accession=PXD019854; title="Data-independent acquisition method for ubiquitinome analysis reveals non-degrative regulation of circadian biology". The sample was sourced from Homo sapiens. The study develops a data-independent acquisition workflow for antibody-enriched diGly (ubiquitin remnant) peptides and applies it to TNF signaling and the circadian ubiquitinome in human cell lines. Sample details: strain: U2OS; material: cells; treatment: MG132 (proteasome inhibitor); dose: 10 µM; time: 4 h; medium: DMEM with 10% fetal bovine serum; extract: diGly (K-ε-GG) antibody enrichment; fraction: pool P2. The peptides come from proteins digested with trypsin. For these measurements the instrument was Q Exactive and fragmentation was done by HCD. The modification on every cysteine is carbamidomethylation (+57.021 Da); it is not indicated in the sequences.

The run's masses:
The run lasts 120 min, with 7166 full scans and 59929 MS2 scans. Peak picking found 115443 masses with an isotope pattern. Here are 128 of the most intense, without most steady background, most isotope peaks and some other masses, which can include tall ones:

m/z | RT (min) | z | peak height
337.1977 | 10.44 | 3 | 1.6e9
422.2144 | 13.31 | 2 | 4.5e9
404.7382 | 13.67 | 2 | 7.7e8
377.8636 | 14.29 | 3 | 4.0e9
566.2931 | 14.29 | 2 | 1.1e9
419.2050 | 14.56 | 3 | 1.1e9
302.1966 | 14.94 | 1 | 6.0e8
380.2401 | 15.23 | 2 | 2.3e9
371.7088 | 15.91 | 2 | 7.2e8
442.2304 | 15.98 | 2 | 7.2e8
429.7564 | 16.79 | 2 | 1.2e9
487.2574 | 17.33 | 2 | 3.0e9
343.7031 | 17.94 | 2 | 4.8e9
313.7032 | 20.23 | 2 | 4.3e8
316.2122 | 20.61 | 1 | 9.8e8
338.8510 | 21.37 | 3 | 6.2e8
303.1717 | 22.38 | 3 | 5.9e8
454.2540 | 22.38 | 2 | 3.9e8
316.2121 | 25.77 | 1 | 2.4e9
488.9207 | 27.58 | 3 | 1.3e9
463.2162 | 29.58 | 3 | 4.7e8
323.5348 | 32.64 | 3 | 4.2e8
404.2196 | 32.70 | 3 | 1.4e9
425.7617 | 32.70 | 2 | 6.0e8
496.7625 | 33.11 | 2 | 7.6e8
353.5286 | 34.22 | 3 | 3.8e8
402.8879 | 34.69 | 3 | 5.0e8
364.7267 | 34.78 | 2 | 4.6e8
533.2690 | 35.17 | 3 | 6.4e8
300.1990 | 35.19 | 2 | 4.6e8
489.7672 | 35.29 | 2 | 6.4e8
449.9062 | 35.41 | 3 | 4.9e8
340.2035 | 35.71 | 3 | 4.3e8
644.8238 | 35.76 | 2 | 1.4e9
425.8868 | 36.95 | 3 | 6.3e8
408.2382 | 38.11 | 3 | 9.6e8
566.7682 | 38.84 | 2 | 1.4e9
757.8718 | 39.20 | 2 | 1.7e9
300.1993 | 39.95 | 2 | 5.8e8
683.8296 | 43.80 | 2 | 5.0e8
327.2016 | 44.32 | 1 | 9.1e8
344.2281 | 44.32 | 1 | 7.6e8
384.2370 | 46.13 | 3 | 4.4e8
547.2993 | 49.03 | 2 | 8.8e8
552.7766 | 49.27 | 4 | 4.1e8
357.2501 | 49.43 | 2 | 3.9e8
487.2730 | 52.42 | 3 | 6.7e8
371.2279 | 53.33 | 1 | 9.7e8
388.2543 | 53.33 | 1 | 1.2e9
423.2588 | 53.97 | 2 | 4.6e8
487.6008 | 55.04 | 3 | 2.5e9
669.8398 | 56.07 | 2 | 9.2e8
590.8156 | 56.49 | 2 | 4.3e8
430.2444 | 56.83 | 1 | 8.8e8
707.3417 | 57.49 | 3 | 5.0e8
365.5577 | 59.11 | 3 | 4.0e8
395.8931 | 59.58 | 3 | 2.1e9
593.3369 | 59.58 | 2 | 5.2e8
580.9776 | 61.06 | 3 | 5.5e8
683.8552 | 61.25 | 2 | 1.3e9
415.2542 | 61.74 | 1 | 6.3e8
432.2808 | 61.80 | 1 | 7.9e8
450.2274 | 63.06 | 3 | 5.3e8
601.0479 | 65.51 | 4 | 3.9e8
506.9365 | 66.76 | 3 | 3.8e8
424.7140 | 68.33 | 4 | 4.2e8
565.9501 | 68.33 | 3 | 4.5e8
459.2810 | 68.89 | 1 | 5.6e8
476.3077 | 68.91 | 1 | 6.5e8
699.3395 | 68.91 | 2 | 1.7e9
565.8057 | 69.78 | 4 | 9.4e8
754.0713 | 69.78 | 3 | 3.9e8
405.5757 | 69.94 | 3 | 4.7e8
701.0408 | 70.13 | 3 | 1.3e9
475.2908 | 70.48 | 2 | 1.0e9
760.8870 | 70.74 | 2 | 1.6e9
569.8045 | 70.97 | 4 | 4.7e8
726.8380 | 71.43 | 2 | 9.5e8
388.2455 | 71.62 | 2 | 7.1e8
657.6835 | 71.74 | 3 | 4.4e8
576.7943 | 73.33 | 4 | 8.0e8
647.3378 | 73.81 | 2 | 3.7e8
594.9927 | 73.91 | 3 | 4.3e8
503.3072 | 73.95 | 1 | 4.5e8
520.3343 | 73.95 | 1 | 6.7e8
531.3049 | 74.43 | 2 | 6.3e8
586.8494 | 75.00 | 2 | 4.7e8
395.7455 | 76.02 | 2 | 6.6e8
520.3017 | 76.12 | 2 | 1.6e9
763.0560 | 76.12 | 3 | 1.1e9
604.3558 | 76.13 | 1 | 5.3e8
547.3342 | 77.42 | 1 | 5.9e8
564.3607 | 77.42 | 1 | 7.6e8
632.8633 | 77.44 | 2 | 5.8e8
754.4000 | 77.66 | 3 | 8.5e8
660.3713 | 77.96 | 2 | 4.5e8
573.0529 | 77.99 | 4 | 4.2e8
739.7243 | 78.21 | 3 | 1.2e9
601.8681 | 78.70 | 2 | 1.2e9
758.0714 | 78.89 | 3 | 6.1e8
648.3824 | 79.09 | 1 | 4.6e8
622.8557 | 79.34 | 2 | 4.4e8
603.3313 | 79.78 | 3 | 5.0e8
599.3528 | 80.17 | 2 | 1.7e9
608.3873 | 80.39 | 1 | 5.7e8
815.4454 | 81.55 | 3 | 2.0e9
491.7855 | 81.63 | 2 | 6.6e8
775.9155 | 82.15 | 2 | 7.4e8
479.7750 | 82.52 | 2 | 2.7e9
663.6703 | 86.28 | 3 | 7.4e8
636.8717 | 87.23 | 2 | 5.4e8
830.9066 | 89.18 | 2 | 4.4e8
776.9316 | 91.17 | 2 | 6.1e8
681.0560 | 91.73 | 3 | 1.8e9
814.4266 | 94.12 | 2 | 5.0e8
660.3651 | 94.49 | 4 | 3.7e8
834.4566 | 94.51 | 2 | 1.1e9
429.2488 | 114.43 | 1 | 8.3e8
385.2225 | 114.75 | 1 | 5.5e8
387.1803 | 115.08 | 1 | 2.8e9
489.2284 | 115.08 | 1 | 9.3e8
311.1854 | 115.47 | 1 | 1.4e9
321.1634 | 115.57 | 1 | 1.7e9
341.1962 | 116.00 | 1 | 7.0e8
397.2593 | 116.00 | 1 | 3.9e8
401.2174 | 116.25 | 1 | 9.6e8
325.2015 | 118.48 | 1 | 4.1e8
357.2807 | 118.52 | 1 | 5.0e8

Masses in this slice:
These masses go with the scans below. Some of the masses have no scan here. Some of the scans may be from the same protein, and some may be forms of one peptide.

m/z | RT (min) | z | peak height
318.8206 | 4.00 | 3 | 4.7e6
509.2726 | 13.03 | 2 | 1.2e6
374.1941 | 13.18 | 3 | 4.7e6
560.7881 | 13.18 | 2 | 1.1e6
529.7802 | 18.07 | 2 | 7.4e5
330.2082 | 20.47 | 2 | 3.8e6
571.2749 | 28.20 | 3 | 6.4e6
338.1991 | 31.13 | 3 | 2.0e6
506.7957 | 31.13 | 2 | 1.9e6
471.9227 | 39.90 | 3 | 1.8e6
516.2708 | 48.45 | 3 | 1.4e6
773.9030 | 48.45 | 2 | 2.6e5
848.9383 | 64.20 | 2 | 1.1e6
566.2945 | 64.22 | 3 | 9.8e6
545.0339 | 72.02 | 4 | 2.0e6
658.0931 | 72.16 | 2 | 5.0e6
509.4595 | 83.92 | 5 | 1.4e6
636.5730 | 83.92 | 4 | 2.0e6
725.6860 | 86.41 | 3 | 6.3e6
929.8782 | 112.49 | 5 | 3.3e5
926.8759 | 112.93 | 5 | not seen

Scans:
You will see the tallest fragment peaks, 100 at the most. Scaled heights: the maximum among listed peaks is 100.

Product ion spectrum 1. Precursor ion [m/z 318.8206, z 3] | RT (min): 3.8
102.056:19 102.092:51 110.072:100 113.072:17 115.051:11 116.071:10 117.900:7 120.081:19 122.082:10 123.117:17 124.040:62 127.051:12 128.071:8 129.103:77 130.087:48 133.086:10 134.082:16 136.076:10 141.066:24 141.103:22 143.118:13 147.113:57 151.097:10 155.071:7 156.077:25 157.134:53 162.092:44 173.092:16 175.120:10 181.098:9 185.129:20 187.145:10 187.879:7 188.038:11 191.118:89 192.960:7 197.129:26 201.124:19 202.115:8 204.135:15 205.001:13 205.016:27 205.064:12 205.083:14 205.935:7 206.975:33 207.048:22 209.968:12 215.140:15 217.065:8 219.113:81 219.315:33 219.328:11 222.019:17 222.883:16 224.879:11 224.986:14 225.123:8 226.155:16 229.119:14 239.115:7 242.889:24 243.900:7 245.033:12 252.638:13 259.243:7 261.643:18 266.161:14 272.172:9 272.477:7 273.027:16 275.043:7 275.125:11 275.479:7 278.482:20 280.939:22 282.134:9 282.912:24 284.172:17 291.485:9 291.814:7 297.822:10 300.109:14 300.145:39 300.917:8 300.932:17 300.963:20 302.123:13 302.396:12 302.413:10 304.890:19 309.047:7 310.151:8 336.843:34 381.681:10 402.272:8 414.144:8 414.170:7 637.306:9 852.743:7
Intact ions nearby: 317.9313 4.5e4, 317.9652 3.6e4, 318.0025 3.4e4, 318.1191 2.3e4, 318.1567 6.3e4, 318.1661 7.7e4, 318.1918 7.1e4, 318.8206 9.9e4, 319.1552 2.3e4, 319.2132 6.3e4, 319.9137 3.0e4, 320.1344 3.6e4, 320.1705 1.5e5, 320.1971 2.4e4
Peak labels: none
Peptide matches: no reliable match

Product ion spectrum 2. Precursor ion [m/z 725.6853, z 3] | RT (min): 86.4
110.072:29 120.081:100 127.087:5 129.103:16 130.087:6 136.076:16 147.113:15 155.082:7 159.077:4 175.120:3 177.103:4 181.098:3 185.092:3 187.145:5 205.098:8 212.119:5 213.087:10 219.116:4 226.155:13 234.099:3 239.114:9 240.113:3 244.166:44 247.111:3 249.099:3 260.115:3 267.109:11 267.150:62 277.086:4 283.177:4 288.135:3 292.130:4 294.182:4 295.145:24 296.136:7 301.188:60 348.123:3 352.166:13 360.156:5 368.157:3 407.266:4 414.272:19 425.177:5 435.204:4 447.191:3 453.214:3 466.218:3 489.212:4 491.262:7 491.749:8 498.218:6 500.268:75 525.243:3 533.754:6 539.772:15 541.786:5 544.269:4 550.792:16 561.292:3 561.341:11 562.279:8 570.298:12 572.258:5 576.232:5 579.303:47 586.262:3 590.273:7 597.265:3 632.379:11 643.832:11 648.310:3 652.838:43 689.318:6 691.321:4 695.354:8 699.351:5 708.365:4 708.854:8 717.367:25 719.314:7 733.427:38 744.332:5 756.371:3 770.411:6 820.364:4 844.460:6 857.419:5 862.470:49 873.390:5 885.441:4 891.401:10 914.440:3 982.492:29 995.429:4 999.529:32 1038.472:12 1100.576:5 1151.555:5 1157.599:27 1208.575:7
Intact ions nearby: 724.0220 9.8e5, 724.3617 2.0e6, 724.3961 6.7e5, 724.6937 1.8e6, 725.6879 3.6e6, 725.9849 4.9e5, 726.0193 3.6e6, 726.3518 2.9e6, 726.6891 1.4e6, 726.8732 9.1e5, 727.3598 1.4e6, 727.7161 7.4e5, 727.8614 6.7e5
Peak labels:
y(1) +K: 147.11
y(2) +F: 294.18
y(3) +L: 407.27
y(6) +FSE: 770.41
y(7) +D: 885.44
y(8) +P: 982.49
y(8) 2+: 491.75
b(2) +FG: 205.10
b(3) +S: 292.13
b(5) +NK[GG]: 648.31
b(8) +AEM[Oxidation]: 995.43
b(8) 2+: 498.22
y(1)-H2O: 129.10
y(1)-NH3: 130.09
b(8)-H2O 2+: 489.21
a(2): 177.10
immonium F: 120.08
Peptide matches:
1) FGSNK[GG]AEM[Oxidation]VVPDFSELFK | 0.99
From: Endoplasmic reticulum transmembrane helix translocase (ATP13A1, Q9HD20)

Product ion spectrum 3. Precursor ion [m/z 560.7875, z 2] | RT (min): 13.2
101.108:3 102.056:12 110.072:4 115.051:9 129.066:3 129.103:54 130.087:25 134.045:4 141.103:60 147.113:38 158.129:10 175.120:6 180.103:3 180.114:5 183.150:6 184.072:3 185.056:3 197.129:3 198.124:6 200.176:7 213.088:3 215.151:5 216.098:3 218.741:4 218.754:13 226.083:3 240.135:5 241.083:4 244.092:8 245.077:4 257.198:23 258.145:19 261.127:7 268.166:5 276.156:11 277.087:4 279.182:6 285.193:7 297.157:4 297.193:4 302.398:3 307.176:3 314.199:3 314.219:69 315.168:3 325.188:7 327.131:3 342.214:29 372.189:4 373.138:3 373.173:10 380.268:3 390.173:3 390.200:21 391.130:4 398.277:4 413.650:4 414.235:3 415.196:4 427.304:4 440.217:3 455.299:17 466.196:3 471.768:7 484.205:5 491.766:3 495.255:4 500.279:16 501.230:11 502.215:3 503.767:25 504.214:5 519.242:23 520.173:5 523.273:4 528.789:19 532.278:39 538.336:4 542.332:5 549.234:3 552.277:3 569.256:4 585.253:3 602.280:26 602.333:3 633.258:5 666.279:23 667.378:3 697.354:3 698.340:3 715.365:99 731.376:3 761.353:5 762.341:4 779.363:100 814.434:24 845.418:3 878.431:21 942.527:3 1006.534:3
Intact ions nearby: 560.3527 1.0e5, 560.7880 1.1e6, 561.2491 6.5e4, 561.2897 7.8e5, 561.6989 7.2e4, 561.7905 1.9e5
Peak labels:
y(1) +K: 147.11
y(2) +E: 276.16
y(3) +N: 390.20
y(4) +E: 519.24
y(5) +M[Oxidation]: 666.28
y(6) +L: 779.36
y(7) +V: 878.43
b(2) +K[GG]V: 342.21
b(3) +L: 455.30
b(4) +M[Oxidation]: 602.33
b(5) +E: 731.38
b(6) +N: 845.42
y(1)-H2O: 129.10
y(1)-NH3: 130.09
y(2)-H2O: 258.15
y(3)-H2O: 372.19
y(3)-NH3: 373.17
y(4)-H2O: 501.23
y(4)-NH3: 502.22
y(5)-CH4SO: 602.28
y(6)-CH4SO: 715.37
y(6)-H2O: 761.35
y(6)-NH3: 762.34
y(7)-CH4SO: 814.43
b(2)-NH3: 325.19
b(4)-CH4SO: 538.34
b(5)-CH4SO: 667.38
a(1): 215.15
a(2): 314.22
a(3): 427.30
parent-CH4SO 2+: 528.79
parent-NH3 2+: 552.28
EN-CO internal: 216.10
EN-H2O internal: 226.08
EN internal: 244.09
LM[Oxidation] internal: 261.13
M[Oxidation]E internal: 277.09
ENE internal: 373.14
LM[Oxidation]E internal: 390.17
M[Oxidation]EN internal: 391.13
LM[Oxidation]EN internal: 504.21
M[Oxidation]ENE internal: 520.17
immonium K: 101.11
immonium E: 102.06
Peptide matches:
1) K[GG]VLM[Oxidation]ENEK | 0.99
From: Cyclin-dependent kinase 9 (CDK9, P50750)

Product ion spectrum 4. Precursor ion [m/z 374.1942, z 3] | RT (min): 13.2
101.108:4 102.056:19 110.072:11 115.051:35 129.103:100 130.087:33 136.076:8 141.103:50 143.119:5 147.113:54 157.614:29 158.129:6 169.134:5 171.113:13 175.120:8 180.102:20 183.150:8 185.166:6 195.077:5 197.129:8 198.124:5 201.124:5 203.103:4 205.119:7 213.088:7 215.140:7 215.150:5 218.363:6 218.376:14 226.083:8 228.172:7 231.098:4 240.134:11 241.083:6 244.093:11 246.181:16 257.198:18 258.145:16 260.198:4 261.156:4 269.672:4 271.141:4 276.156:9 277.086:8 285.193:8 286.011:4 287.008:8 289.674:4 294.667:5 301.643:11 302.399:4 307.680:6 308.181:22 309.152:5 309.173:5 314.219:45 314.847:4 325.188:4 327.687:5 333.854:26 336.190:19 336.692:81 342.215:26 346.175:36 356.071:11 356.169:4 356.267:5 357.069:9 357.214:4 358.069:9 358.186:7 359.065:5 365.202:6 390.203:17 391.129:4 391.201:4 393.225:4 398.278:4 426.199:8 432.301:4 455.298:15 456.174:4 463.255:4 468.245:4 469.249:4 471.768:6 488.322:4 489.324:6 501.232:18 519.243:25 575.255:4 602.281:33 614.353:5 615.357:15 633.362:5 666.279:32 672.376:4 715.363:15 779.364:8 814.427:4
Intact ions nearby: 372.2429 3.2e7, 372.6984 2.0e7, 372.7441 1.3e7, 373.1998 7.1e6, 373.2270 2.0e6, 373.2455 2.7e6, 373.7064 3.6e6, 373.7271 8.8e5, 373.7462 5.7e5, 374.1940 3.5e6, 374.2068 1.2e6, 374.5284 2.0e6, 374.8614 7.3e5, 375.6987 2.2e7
Same neutral mass as scan 3, at another charge and at about the same time. The peaks in common include scan 3's b(2), b(3), y(1), y(2), y(3), y(4), y(5) and y(6).
Peak labels:
y(1) +K: 147.11
y(2) +E: 276.16
y(3) +N: 390.20
y(4) +E: 519.24
y(5) +M[Oxidation]: 666.28
y(6) +L: 779.36
b(2) +K[GG]V: 342.22
b(3) +L: 455.30
y(1)-H2O: 129.10
y(1)-NH3: 130.09
y(2)-H2O: 258.15
y(4)-H2O: 501.23
y(5)-CH4SO: 602.28
y(6)-CH4SO: 715.36
b(2)-NH3: 325.19
a(1): 215.15
a(2): 314.22
M[Oxidation]EN internal: 391.13
immonium K: 101.11
immonium E: 102.06
Peptide matches:
1) K[GG]VLM[Oxidation]ENEK | 0.99
From: Cyclin-dependent kinase 9 (CDK9, P50750)

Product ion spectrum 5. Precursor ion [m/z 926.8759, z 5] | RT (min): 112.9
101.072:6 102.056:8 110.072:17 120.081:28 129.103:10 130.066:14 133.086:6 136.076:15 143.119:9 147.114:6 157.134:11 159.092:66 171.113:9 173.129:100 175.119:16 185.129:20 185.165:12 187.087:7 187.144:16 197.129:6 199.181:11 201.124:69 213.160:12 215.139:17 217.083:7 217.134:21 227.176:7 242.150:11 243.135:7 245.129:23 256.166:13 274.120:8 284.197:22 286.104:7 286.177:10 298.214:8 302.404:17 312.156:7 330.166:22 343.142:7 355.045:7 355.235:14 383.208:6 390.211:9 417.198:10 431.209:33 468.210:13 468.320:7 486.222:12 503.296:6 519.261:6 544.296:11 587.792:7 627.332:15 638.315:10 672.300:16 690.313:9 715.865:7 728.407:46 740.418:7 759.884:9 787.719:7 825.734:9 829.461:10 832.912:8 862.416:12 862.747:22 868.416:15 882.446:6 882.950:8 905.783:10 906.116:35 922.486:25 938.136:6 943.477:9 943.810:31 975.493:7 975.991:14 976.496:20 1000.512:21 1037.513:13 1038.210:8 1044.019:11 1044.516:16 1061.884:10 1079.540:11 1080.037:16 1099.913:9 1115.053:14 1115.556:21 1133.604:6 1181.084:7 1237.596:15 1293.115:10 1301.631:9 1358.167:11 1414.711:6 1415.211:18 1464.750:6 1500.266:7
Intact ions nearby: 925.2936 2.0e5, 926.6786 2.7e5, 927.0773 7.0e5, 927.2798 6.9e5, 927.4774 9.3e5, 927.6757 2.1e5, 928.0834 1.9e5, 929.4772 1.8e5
Peak labels:
y(1) +R: 175.12
y(3) +TN: 390.21
y(4) +L: 503.30
y(6) +PQ: 728.41
y(8) +GH: 922.49
y(9) +D: 1037.51
y(9) 2+: 519.26
y(10) 2+ +H: 587.79
y(11) 2+ +T: 638.32
y(14) 2+ +FLE: 832.91
y(15) 2+ +V: 882.45
y(16) 2+ +W: 975.49
y(17) 2+ +H: 1044.02
y(18) 2+ +A: 1079.54
y(19) 2+ +A: 1115.05
y(21) 2+ +NM: 1237.60
y(22) 2+ +Q: 1301.63
y(23) 2+ +L: 1358.17
y(23) 3+: 905.78
y(24) 2+ +I: 1414.71
y(24) 3+: 943.48
y(25) 3+ +V: 976.50
b(2) +SL: 201.12
b(3) +E: 330.17
b(4) +S: 417.20
b(6) +SW: 690.31
y(22)-NH3 2+: 1293.12
b(3)-H2O: 312.16
b(5)-H2O: 486.22
b(6)-H2O: 672.30
a(2): 173.13
AV-CO internal: 143.12
LA-CO internal: 157.13
AV internal: 171.11
LA internal: 185.13
VI-CO internal: 185.17
LT-CO internal: 187.14
LT-H2O internal: 197.13
IL-CO internal: 199.18
VI internal: 213.16
LT internal: 215.14
ES internal: 217.08
PF-CO internal: 217.13
IL internal: 227.18
LQ internal: 242.15
LE internal: 243.14
PF internal: 245.13
ALA internal: 256.17
SW internal: 274.12
LAV internal: 284.20
TLA internal: 286.18
LAL internal: 298.21
ILQ internal: 355.24
WPF internal: 431.21
PFWL internal: 544.30
immonium Q: 101.07
immonium E: 102.06
immonium H: 110.07
immonium F: 120.08
immonium W: 159.09
y(15) 2+ M+1: 882.95
y(23) 3+ M+1: 906.12
y(24) 3+ M+1: 943.81
y(16) 2+ M+1: 975.99
y(17) 2+ M+1: 1044.52
y(18) 2+ M+1: 1080.04
y(19) 2+ M+1: 1115.56
y(24) 2+ M+1: 1415.21
Peptide matches:
1) SLESSWPFWLTLALAVILQNMAAHWVFLETHDGHPQLTNR at M+1 | 0.85
2) none of these | 0.15
From: Receptor for retinol uptake STRA6 (STRA6, Q9BX79)

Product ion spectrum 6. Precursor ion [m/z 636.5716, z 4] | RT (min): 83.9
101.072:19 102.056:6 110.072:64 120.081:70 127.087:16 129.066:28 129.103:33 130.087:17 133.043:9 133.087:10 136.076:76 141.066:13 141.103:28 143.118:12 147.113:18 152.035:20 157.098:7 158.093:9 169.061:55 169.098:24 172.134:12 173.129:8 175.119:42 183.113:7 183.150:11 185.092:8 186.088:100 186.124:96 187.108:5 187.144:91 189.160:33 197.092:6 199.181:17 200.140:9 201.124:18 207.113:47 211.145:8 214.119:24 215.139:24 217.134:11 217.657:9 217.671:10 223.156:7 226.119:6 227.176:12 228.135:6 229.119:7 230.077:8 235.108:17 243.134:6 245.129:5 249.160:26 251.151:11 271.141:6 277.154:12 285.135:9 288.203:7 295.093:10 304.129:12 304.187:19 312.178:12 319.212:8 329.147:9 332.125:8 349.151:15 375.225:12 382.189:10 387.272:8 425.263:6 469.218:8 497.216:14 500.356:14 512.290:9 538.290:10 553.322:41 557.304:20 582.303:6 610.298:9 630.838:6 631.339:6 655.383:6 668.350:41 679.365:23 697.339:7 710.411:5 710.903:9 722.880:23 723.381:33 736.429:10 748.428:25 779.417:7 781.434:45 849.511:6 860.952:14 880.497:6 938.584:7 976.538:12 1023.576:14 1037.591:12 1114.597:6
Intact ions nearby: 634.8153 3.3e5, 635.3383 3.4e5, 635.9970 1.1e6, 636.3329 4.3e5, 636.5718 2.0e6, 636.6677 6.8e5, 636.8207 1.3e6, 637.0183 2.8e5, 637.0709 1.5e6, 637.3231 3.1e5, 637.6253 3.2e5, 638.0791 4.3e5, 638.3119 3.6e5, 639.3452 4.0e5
Peak labels:
y(1) +R: 175.12
y(2) +H: 312.18
y(3) +L: 425.26
y(5) +GA: 553.32
y(6) +D: 668.35
y(7) +I: 781.43
y(8) +K[GG]: 1023.58
y(8) 2+: 512.29
b(2) +NV: 214.12
b(3) +D: 329.15
y(1)-NH3: 158.09
b(2)-NH3: 197.09
a(2): 186.12
PFH internal: 382.19
DPFH internal: 497.22
immonium H: 110.07
immonium F: 120.08
immonium C(cam): 133.04
immonium Y: 136.08
Peptide matches:
1) NVDPFHIYFCNLK[GG]IDGALHR | 0.99
From: tRNA methyltransferase 10 homolog C (TRMT10C, Q7L0Y3)

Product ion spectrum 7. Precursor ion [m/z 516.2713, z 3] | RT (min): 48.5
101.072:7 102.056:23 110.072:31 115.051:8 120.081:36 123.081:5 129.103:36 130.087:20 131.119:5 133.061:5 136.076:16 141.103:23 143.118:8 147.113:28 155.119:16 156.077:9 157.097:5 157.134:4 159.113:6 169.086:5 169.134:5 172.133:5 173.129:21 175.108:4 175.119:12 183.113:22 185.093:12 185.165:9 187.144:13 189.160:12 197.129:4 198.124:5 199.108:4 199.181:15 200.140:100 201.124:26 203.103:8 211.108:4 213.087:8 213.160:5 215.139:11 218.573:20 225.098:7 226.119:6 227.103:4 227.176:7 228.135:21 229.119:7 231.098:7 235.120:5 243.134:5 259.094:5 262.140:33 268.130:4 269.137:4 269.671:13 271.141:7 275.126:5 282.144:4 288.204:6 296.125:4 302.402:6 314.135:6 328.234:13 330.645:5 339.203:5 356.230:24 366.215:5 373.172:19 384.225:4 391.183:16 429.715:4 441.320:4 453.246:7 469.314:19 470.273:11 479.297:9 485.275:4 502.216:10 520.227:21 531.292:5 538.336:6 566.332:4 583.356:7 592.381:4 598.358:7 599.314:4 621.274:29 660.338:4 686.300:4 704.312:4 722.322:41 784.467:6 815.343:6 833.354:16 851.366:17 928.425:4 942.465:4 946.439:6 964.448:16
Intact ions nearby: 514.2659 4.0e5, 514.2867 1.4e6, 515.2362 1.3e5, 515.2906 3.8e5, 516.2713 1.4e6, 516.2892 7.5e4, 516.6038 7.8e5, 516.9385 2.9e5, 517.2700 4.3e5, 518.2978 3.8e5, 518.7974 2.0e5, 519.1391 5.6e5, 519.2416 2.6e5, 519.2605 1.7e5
Peak labels:
y(1) +K: 147.11
y(2) +D: 262.14
y(3) +E: 391.18
y(4) +E: 520.23
y(5) +T: 621.27
y(6) +T: 722.32
y(7) +E: 851.37
y(8) +L: 964.45
y(10) 2+ +K[GG]L: 660.34
b(2) +NI: 228.14
b(3) +K[GG]: 470.27
b(4) +L: 583.36
y(1)-H2O: 129.10
y(1)-NH3: 130.09
y(3)-H2O: 373.17
y(4)-H2O: 502.22
y(6)-H2O: 704.31
y(7)-H2O: 833.35
y(8)-H2O: 946.44
b(2)-NH3: 211.11
b(3)-NH3: 453.25
b(4)-NH3: 566.33
a(2): 200.14
IK[GG]L internal: 469.31
K[GG]LLE internal: 598.36
immonium E: 102.06
Peptide matches:
1) NIK[GG]LLETTEEDK | 0.99
From: tRNA methyltransferase 10 homolog C (TRMT10C, Q7L0Y3)

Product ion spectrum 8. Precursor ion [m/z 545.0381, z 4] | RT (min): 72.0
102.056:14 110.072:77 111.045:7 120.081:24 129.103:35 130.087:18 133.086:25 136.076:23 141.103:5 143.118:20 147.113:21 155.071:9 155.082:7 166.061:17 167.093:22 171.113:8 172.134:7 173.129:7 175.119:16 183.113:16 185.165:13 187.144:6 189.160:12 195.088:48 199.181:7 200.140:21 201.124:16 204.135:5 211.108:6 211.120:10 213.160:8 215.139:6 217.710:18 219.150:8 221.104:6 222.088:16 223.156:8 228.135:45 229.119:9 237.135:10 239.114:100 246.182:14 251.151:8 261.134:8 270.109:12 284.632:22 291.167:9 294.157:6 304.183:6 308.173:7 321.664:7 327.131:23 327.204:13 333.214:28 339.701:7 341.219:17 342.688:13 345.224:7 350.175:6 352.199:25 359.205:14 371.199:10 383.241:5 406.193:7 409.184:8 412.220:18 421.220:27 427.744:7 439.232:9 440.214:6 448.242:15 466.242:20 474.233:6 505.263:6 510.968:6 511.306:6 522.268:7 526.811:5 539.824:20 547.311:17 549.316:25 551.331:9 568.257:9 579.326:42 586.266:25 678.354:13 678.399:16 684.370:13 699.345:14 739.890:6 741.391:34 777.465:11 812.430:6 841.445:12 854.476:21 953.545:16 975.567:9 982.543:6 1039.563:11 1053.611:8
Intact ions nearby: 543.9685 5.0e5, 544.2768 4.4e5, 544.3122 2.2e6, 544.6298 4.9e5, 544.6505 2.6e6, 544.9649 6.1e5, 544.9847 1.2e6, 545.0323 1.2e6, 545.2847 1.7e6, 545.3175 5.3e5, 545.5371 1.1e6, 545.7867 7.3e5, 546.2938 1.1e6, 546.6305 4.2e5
Peak labels:
y(1) +K: 147.11
y(2) +V: 246.18
y(3) +H: 383.24
y(8): 982.54
y(9) +G: 1039.56
y(14) 2+: 739.89
b(2) +HT: 239.11
b(4) +VT: 439.23
b(5) +M[Oxidation]: 586.27
b(6) +I: 699.35
b(6) 2+: 350.18
y(1)-H2O: 129.10
y(1)-NH3: 130.09
y(9)-CH4SO: 975.57
b(2)-H2O: 221.10
b(4)-H2O: 421.22
b(5)-CH4SO: 522.27
b(5)-H2O: 568.26
b(5)-H2O 2+: 284.63
a(2): 211.12
GIG internal: 228.14
PGD internal: 270.11
PGDG internal: 327.13
PGDGI internal: 440.21
immonium E: 102.06
immonium H: 110.07
Peptide matches:
1) HTVTM[Oxidation]IPGDGIGPELM[Oxidation]LHVK | 0.90
From: Isocitrate dehydrogenase [NAD] subunit gamma, mitochondrial (IDH3G, P51553)

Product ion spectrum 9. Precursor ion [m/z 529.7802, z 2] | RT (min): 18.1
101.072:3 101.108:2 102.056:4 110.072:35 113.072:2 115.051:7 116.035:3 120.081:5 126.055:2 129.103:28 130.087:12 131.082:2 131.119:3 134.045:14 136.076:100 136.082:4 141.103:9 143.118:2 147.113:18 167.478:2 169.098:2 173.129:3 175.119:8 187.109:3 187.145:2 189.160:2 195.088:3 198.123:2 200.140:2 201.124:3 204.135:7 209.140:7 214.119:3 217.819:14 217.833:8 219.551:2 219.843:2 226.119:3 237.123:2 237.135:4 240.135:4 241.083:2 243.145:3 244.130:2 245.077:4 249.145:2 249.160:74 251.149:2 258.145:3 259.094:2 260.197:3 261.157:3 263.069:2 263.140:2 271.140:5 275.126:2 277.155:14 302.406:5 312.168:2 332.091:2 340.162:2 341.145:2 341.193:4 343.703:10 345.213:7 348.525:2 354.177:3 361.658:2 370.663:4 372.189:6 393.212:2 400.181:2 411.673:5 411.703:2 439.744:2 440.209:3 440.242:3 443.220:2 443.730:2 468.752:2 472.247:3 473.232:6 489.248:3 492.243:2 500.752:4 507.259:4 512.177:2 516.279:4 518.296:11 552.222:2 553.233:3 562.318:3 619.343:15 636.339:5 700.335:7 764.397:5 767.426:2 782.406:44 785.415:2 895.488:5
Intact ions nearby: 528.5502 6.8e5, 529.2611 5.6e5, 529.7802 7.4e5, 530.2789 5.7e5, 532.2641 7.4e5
Peak labels:
y(1) +K: 147.11
y(3) +K[GG]E: 518.30
y(4) +T: 619.34
y(5) +Y: 782.41
y(6) +L: 895.49
b(2) +YL: 277.16
y(1)-H2O: 129.10
y(1)-NH3: 130.09
y(2)-H2O: 258.15
y(5)-H2O: 764.40
a(2): 249.16
K[GG]E-H2O internal: 354.18
K[GG]E internal: 372.19
YTK[GG]-H2O internal: 489.25
YTK[GG] internal: 507.26
immonium K: 101.11
immonium E: 102.06
immonium Y: 136.08
Peptide matches:
1) YLYTK[GG]EK | 0.85
2) none of these | 0.15
From: tRNA methyltransferase 10 homolog C (TRMT10C, Q7L0Y3)

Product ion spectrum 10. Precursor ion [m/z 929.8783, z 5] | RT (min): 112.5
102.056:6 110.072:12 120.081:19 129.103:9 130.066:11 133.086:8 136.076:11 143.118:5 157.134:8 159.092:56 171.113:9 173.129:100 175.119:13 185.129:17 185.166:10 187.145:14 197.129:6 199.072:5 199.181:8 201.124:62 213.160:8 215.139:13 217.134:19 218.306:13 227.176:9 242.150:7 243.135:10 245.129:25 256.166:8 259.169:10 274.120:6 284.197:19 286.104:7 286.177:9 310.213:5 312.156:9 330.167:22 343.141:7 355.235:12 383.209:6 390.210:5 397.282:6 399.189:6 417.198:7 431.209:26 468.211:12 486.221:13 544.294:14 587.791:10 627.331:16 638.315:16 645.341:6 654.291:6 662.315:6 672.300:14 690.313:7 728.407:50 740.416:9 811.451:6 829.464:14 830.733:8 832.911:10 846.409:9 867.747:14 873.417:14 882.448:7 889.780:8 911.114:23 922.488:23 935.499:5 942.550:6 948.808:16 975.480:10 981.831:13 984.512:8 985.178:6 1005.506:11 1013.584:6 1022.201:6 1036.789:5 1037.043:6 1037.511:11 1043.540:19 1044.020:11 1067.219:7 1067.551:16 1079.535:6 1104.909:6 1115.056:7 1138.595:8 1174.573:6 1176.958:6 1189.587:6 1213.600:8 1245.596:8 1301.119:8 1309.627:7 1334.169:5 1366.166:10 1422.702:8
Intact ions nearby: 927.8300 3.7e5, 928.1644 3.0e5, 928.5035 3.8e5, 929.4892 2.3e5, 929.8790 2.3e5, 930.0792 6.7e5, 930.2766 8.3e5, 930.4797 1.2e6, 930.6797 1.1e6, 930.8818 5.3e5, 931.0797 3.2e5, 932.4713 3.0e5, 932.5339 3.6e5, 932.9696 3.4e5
Peak labels:
y(1) +R: 175.12
y(3) +TN: 390.21
y(6) +PQL: 728.41
y(8) +GH: 922.49
y(9) +D: 1037.51
y(10) +H: 1174.57
y(10) 2+: 587.79
y(11) 2+ +T: 638.32
y(14) 2+ +FLE: 832.91
y(15) 2+ +V: 882.45
y(16) 2+ +W: 975.48
y(17) 2+ +H: 1044.02
y(18) 2+ +A: 1079.54
y(19) 2+ +A: 1115.06
y(21) 2+ +NM[Oxidation]: 1245.60
y(21) 3+: 830.73
y(22) 2+ +Q: 1309.63
y(22) 3+: 873.42
y(23) 2+ +L: 1366.17
y(23) 3+: 911.11
y(24) 2+ +I: 1422.70
y(24) 3+: 948.81
y(25) 3+ +V: 981.83
y(26) 3+ +A: 1005.51
b(2) +SL: 201.12
b(3) +E: 330.17
b(4) +S: 417.20
b(6) +SW: 690.31
y(21)-CH4SO 2+: 1213.60
y(22)-NH3 2+: 1301.12
y(23)-CH4SO 2+: 1334.17
b(3)-H2O: 312.16
b(4)-H2O: 399.19
b(5)-H2O: 486.22
b(6)-H2O: 672.30
a(2): 173.13
a(6): 662.32
AV-CO internal: 143.12
LA-CO internal: 157.13
AV internal: 171.11
LA internal: 185.13
VI-CO internal: 185.17
LT-CO internal: 187.15
LT-H2O internal: 197.13
IL-CO internal: 199.18
VI internal: 213.16
LT internal: 215.14
PF-CO internal: 217.13
IL internal: 227.18
LQ internal: 242.15
LE internal: 243.14
PF internal: 245.13
ALA internal: 256.17
SW internal: 274.12
LAV internal: 284.20
TLA internal: 286.18
ILQ internal: 355.24
LAVI internal: 397.28
WPF internal: 431.21
PFWL internal: 544.29
PFWLT internal: 645.34
immonium E: 102.06
immonium H: 110.07
immonium F: 120.08
immonium W: 159.09
Peptide matches:
1) SLESSWPFWLTLALAVILQNM[Oxidation]AAHWVFLETHDGHPQLTNR | 0.99
From: Receptor for retinol uptake STRA6 (STRA6, Q9BX79)

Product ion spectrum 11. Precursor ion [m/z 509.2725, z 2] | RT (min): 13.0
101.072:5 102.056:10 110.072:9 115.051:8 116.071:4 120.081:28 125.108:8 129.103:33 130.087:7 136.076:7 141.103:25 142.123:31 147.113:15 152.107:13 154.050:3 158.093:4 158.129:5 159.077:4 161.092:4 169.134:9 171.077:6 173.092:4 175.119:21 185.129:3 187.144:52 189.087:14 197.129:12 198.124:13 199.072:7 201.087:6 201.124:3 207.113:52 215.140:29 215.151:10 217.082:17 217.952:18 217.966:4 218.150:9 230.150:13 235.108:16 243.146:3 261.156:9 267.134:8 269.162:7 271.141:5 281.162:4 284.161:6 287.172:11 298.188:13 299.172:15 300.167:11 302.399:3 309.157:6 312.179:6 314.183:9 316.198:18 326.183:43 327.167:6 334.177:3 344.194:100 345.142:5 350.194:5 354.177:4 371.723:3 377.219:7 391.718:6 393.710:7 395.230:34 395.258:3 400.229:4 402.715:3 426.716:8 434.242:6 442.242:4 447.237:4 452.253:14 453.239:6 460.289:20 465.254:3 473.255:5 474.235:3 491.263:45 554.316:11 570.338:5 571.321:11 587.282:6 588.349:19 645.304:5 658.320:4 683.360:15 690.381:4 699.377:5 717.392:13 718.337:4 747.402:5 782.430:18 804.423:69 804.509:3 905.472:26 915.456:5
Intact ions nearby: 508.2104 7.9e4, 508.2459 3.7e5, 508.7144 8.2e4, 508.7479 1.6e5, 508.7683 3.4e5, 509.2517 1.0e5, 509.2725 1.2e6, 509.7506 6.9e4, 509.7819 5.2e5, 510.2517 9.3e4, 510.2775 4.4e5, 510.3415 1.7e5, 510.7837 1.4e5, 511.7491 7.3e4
Peak labels: none
Peptide matches: unknown

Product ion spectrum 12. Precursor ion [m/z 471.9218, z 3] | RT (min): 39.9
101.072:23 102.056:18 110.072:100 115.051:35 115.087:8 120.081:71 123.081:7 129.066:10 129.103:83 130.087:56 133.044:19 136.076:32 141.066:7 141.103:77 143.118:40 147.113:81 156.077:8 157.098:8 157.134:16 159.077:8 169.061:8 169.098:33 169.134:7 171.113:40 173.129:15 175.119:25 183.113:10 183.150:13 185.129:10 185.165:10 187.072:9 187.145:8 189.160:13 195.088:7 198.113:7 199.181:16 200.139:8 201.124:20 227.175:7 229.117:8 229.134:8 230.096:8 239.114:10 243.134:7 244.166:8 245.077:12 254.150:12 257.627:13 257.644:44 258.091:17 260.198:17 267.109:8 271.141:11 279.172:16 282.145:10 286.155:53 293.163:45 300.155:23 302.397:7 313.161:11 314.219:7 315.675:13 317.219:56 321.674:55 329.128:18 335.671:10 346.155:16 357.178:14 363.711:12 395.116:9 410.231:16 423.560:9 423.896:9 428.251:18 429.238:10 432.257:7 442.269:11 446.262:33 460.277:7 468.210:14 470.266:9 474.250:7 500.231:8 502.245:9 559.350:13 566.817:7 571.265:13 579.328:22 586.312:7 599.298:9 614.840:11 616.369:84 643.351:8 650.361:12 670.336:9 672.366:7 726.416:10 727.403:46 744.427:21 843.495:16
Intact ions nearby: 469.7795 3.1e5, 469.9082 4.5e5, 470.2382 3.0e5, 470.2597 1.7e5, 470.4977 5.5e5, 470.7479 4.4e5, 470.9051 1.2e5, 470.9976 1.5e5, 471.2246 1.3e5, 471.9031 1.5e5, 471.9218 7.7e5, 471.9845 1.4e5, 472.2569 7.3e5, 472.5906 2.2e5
Peak labels:
y(1) +K: 147.11
y(2) +I: 260.20
y(3) +G: 317.22
y(4) +E: 446.26
y(5) +L: 559.35
y(6) +G: 616.37
y(7) +Q: 744.43
y(8) +V: 843.50
b(2) +AP: 169.10
b(3) +C: 329.13
b(4) +K[GG]: 571.27
b(5) +V: 670.34
b(5) 2+: 335.67
y(1)-H2O: 129.10
y(1)-NH3: 130.09
y(4)-H2O: 428.25
y(4)-NH3: 429.24
y(7)-H2O: 726.42
y(7)-NH3: 727.40
y(7)-H2O 2+: 363.71
a(2): 141.10
GLE-H2O internal: 282.15
GLE internal: 300.16
GLEG internal: 357.18
PCK[GG] internal: 500.23
CK[GG]V internal: 502.25
PCK[GG]V internal: 599.30
immonium Q: 101.07
immonium E: 102.06
immonium C(cam): 133.04
Peptide matches:
1) APCK[GG]VQGLEGIK | 0.99
From: Serine/threonine-protein kinase Nek8 (NEK8, Q86SG6)

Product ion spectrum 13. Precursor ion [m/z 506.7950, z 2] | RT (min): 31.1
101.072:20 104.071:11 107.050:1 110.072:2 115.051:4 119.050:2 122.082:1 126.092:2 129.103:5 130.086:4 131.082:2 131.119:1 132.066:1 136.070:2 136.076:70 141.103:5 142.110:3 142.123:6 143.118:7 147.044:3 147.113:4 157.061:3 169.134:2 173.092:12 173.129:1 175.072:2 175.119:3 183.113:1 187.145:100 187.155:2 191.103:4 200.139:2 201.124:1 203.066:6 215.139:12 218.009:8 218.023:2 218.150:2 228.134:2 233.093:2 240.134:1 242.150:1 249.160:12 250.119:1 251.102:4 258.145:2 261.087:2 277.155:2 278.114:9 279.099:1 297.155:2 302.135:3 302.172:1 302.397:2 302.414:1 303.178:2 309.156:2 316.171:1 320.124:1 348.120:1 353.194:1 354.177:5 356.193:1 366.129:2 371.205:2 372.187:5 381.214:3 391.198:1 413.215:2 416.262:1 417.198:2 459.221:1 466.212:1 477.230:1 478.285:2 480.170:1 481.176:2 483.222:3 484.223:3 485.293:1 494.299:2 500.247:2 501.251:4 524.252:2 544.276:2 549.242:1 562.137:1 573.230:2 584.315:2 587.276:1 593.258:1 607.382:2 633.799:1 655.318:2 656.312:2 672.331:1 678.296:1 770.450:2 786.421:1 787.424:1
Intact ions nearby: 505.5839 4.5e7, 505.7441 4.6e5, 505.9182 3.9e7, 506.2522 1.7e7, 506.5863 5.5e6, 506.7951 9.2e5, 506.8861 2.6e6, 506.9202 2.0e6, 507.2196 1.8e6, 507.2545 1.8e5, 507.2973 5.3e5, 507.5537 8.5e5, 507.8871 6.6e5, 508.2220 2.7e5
Peak labels:
y(1) +K: 147.11
y(2) +A: 218.15
y(3) +Y: 381.21
y(4) +I: 494.30
y(5) +I: 607.38
y(6) +Y: 770.45
y(1)-H2O: 129.10
y(1)-NH3: 130.09
y(2)-H2O: 200.14
y(2)-NH3: 201.12
immonium Y: 136.08
Peptide matches:
1) K[GG]YIIYAK | 0.99
From: DNA replication licensing factor MCM2 (MCM2, P49736)

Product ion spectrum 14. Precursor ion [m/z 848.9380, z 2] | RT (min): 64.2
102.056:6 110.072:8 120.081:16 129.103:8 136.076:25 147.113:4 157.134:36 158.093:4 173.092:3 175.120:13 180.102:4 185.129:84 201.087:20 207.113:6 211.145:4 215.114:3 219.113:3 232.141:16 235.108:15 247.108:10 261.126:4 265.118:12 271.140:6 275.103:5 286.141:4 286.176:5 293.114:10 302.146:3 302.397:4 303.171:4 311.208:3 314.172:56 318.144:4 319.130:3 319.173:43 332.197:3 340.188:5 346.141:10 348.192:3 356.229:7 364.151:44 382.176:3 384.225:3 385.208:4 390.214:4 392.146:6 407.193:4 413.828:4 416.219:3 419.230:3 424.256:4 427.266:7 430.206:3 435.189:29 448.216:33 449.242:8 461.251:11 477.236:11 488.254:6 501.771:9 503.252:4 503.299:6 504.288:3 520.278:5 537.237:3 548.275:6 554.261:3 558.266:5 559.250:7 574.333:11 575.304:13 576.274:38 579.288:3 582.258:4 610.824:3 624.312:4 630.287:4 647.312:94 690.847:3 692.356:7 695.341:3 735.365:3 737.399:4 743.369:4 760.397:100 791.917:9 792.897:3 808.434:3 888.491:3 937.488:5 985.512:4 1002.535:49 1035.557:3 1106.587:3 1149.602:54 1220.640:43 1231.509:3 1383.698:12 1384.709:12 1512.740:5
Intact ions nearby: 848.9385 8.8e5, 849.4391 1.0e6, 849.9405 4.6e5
Peak labels:
y(1) +R: 175.12
y(2) +G: 232.14
y(3) +S: 319.17
y(4) +E: 448.22
y(5) +Q: 576.27
y(6) +A: 647.31
y(7) +L: 760.40
y(8) +K[GG]: 1002.54
y(8) 2+: 501.77
y(9) +F: 1149.60
y(9) 2+: 575.30
y(10) +A: 1220.64
y(10) 2+: 610.82
y(11) +Y: 1383.70
y(11) 2+: 692.36
y(12) +E: 1512.74
b(2) +IA: 185.13
b(3) +E: 314.17
b(4) +Y: 477.24
b(5) +A: 548.28
b(6) +F: 695.34
b(7) +K[GG]: 937.49
y(1)-NH3: 158.09
y(2)-NH3: 215.11
y(3)-NH3: 302.15
y(4)-H2O: 430.21
y(5)-H2O: 558.27
y(5)-NH3: 559.25
y(6)-NH3: 630.29
y(7)-NH3: 743.37
y(8)-NH3: 985.51
a(2): 157.13
a(3): 286.18
a(4): 449.24
a(5): 520.28
AE-CO internal: 173.09
AE internal: 201.09
YA-CO internal: 207.11
AF internal: 219.11
YA internal: 235.11
EY-CO internal: 265.12
EY-H2O internal: 275.10
EY internal: 293.11
AEY-H2O internal: 346.14
K[GG]L internal: 356.23
AEY internal: 364.15
YAF internal: 382.18
FK[GG] internal: 390.21
K[GG]LA internal: 427.27
AEYA internal: 435.19
AFK[GG] internal: 461.25
FK[GG]L internal: 503.30
AFK[GG]L internal: 574.33
YAFK[GG] internal: 624.31
immonium E: 102.06
immonium F: 120.08
immonium Y: 136.08
y(11) M+1: 1384.71
Peptide matches:
1) IAEYAFK[GG]LAQESGR | 0.99
From: Isocitrate dehydrogenase [NAD] subunit gamma, mitochondrial (IDH3G, P51553)

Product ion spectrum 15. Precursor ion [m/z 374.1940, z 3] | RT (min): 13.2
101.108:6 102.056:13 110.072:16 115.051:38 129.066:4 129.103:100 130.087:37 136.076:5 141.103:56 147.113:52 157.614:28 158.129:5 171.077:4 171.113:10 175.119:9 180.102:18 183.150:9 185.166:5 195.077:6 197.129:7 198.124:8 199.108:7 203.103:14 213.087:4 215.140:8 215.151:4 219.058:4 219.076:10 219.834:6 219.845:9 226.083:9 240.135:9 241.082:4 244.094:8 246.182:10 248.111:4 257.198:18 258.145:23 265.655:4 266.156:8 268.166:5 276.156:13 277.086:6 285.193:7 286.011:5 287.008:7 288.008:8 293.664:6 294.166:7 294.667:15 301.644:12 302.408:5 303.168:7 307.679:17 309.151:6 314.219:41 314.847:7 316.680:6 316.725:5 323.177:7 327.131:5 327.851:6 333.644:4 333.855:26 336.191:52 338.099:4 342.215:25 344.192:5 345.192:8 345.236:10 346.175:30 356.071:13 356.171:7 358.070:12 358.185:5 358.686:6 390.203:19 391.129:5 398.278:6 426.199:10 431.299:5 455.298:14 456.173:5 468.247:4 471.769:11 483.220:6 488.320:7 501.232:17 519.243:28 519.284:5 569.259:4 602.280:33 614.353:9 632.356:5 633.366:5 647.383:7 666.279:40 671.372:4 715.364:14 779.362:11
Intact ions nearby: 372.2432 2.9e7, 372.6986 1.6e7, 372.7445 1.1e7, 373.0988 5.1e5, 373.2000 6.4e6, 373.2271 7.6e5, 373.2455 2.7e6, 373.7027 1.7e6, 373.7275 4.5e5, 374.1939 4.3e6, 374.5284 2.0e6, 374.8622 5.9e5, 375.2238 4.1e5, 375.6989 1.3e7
The same neutral mass as scan 3, at another charge and at about the same time. The peaks in common include that scan's b(2), b(3), y(1), y(2), y(3), y(4), y(5) and y(6).
Peak labels:
y(1) +K: 147.11
y(2) +E: 276.16
y(3) +N: 390.20
y(4) +E: 519.24
y(5) +M[Oxidation]: 666.28
y(5) 2+: 333.64
y(6) +L: 779.36
b(2) +K[GG]V: 342.22
b(3) +L: 455.30
y(1)-H2O: 129.10
y(1)-NH3: 130.09
y(2)-H2O: 258.15
y(4)-H2O: 501.23
y(5)-CH4SO: 602.28
y(5)-CH4SO 2+: 301.64
y(6)-CH4SO: 715.36
a(1): 215.15
a(2): 314.22
M[Oxidation]EN internal: 391.13
immonium K: 101.11
immonium E: 102.06
Peptide matches:
1) K[GG]VLM[Oxidation]ENEK | 0.99
From: Cyclin-dependent kinase 9 (CDK9, P50750)

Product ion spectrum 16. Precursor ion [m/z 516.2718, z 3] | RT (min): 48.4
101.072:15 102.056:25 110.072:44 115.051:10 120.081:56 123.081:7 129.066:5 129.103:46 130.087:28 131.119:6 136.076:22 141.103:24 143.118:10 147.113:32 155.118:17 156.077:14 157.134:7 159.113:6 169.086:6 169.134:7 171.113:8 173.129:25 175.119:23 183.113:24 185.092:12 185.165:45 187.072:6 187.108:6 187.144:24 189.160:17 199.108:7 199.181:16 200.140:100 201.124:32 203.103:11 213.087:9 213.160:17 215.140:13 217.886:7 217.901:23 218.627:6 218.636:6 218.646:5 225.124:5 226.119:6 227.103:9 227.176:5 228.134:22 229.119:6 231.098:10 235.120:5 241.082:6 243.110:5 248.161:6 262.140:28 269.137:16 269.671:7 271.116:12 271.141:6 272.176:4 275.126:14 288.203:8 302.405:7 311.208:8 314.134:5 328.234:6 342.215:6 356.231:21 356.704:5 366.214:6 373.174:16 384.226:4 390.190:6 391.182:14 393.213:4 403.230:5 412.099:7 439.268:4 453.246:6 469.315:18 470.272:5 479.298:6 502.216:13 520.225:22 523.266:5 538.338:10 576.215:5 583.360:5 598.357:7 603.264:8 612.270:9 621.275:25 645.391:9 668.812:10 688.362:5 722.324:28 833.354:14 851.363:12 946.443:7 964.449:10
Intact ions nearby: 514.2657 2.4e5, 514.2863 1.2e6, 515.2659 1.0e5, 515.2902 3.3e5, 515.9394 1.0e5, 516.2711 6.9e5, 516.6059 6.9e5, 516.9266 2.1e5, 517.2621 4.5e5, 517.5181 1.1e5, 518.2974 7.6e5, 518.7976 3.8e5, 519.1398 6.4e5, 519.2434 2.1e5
The same precursor as scan 7 and at about the same time. Recurring here: scan 7's y(1), y(2), y(3), y(4), y(5), y(6), y(7) and y(8).
Peak labels:
y(1) +K: 147.11
y(2) +D: 262.14
y(3) +E: 391.18
y(4) +E: 520.23
y(5) +T: 621.28
y(6) +T: 722.32
y(7) +E: 851.36
y(8) +L: 964.45
b(2) +NI: 228.13
b(3) +K[GG]: 470.27
b(4) +L: 583.36
y(1)-H2O: 129.10
y(1)-NH3: 130.09
y(3)-H2O: 373.17
y(4)-H2O: 502.22
y(5)-H2O: 603.26
y(7)-H2O: 833.35
y(8)-H2O: 946.44
b(3)-NH3: 453.25
a(2): 200.14
IK[GG]L internal: 469.32
K[GG]LLE internal: 598.36
immonium E: 102.06
Peptide matches:
1) NIK[GG]LLETTEEDK | 0.99
From: tRNA methyltransferase 10 homolog C (TRMT10C, Q7L0Y3)

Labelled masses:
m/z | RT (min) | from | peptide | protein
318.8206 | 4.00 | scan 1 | unknown | -
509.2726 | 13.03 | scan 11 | unknown | -
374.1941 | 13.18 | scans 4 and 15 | K[GG]VLM[Oxidation]ENEK | CDK9
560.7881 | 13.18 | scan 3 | K[GG]VLM[Oxidation]ENEK | CDK9
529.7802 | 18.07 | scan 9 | YLYTK[GG]EK | TRMT10C
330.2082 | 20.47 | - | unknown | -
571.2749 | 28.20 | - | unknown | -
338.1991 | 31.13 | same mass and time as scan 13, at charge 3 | K[GG]YIIYAK | MCM2
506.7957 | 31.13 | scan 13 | K[GG]YIIYAK | MCM2
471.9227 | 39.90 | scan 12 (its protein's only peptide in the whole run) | APCK[GG]VQGLEGIK | NEK8 (rests on one peptide)
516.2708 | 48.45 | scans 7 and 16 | NIK[GG]LLETTEEDK | TRMT10C
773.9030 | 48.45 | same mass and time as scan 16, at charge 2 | NIK[GG]LLETTEEDK | TRMT10C
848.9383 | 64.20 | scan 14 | IAEYAFK[GG]LAQESGR | IDH3G
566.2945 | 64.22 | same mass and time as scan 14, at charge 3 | IAEYAFK[GG]LAQESGR | IDH3G
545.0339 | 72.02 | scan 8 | HTVTM[Oxidation]IPGDGIGPELM[Oxidation]LHVK | IDH3G
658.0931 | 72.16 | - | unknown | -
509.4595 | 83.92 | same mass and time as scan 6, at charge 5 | NVDPFHIYFCNLK[GG]IDGALHR | TRMT10C
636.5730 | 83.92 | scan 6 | NVDPFHIYFCNLK[GG]IDGALHR | TRMT10C
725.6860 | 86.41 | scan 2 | FGSNK[GG]AEM[Oxidation]VVPDFSELFK | ATP13A1
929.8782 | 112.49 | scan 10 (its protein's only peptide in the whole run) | SLESSWPFWLTLALAVILQNM[Oxidation]AAHWVFLETHDGHPQLTNR | STRA6 (rests on one peptide)
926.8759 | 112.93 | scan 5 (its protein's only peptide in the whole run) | SLESSWPFWLTLALAVILQNMAAHWVFLETHDGHPQLTNR at M+1 | STRA6 (rests on one peptide)

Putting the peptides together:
- Scans 6, 7, 9 and 16: 3 peptides of tRNA methyltransferase 10 homolog C (TRMT10C, Q7L0Y3). These scans cover residues 135-141, 162-173 and 237-256 of its 403 residues.
- Scans 8 and 14: 2 peptides of Isocitrate dehydrogenase [NAD] subunit gamma, mitochondrial (IDH3G, P51553). These scans cover residues 55-74 and 200-213 of its 393 residues.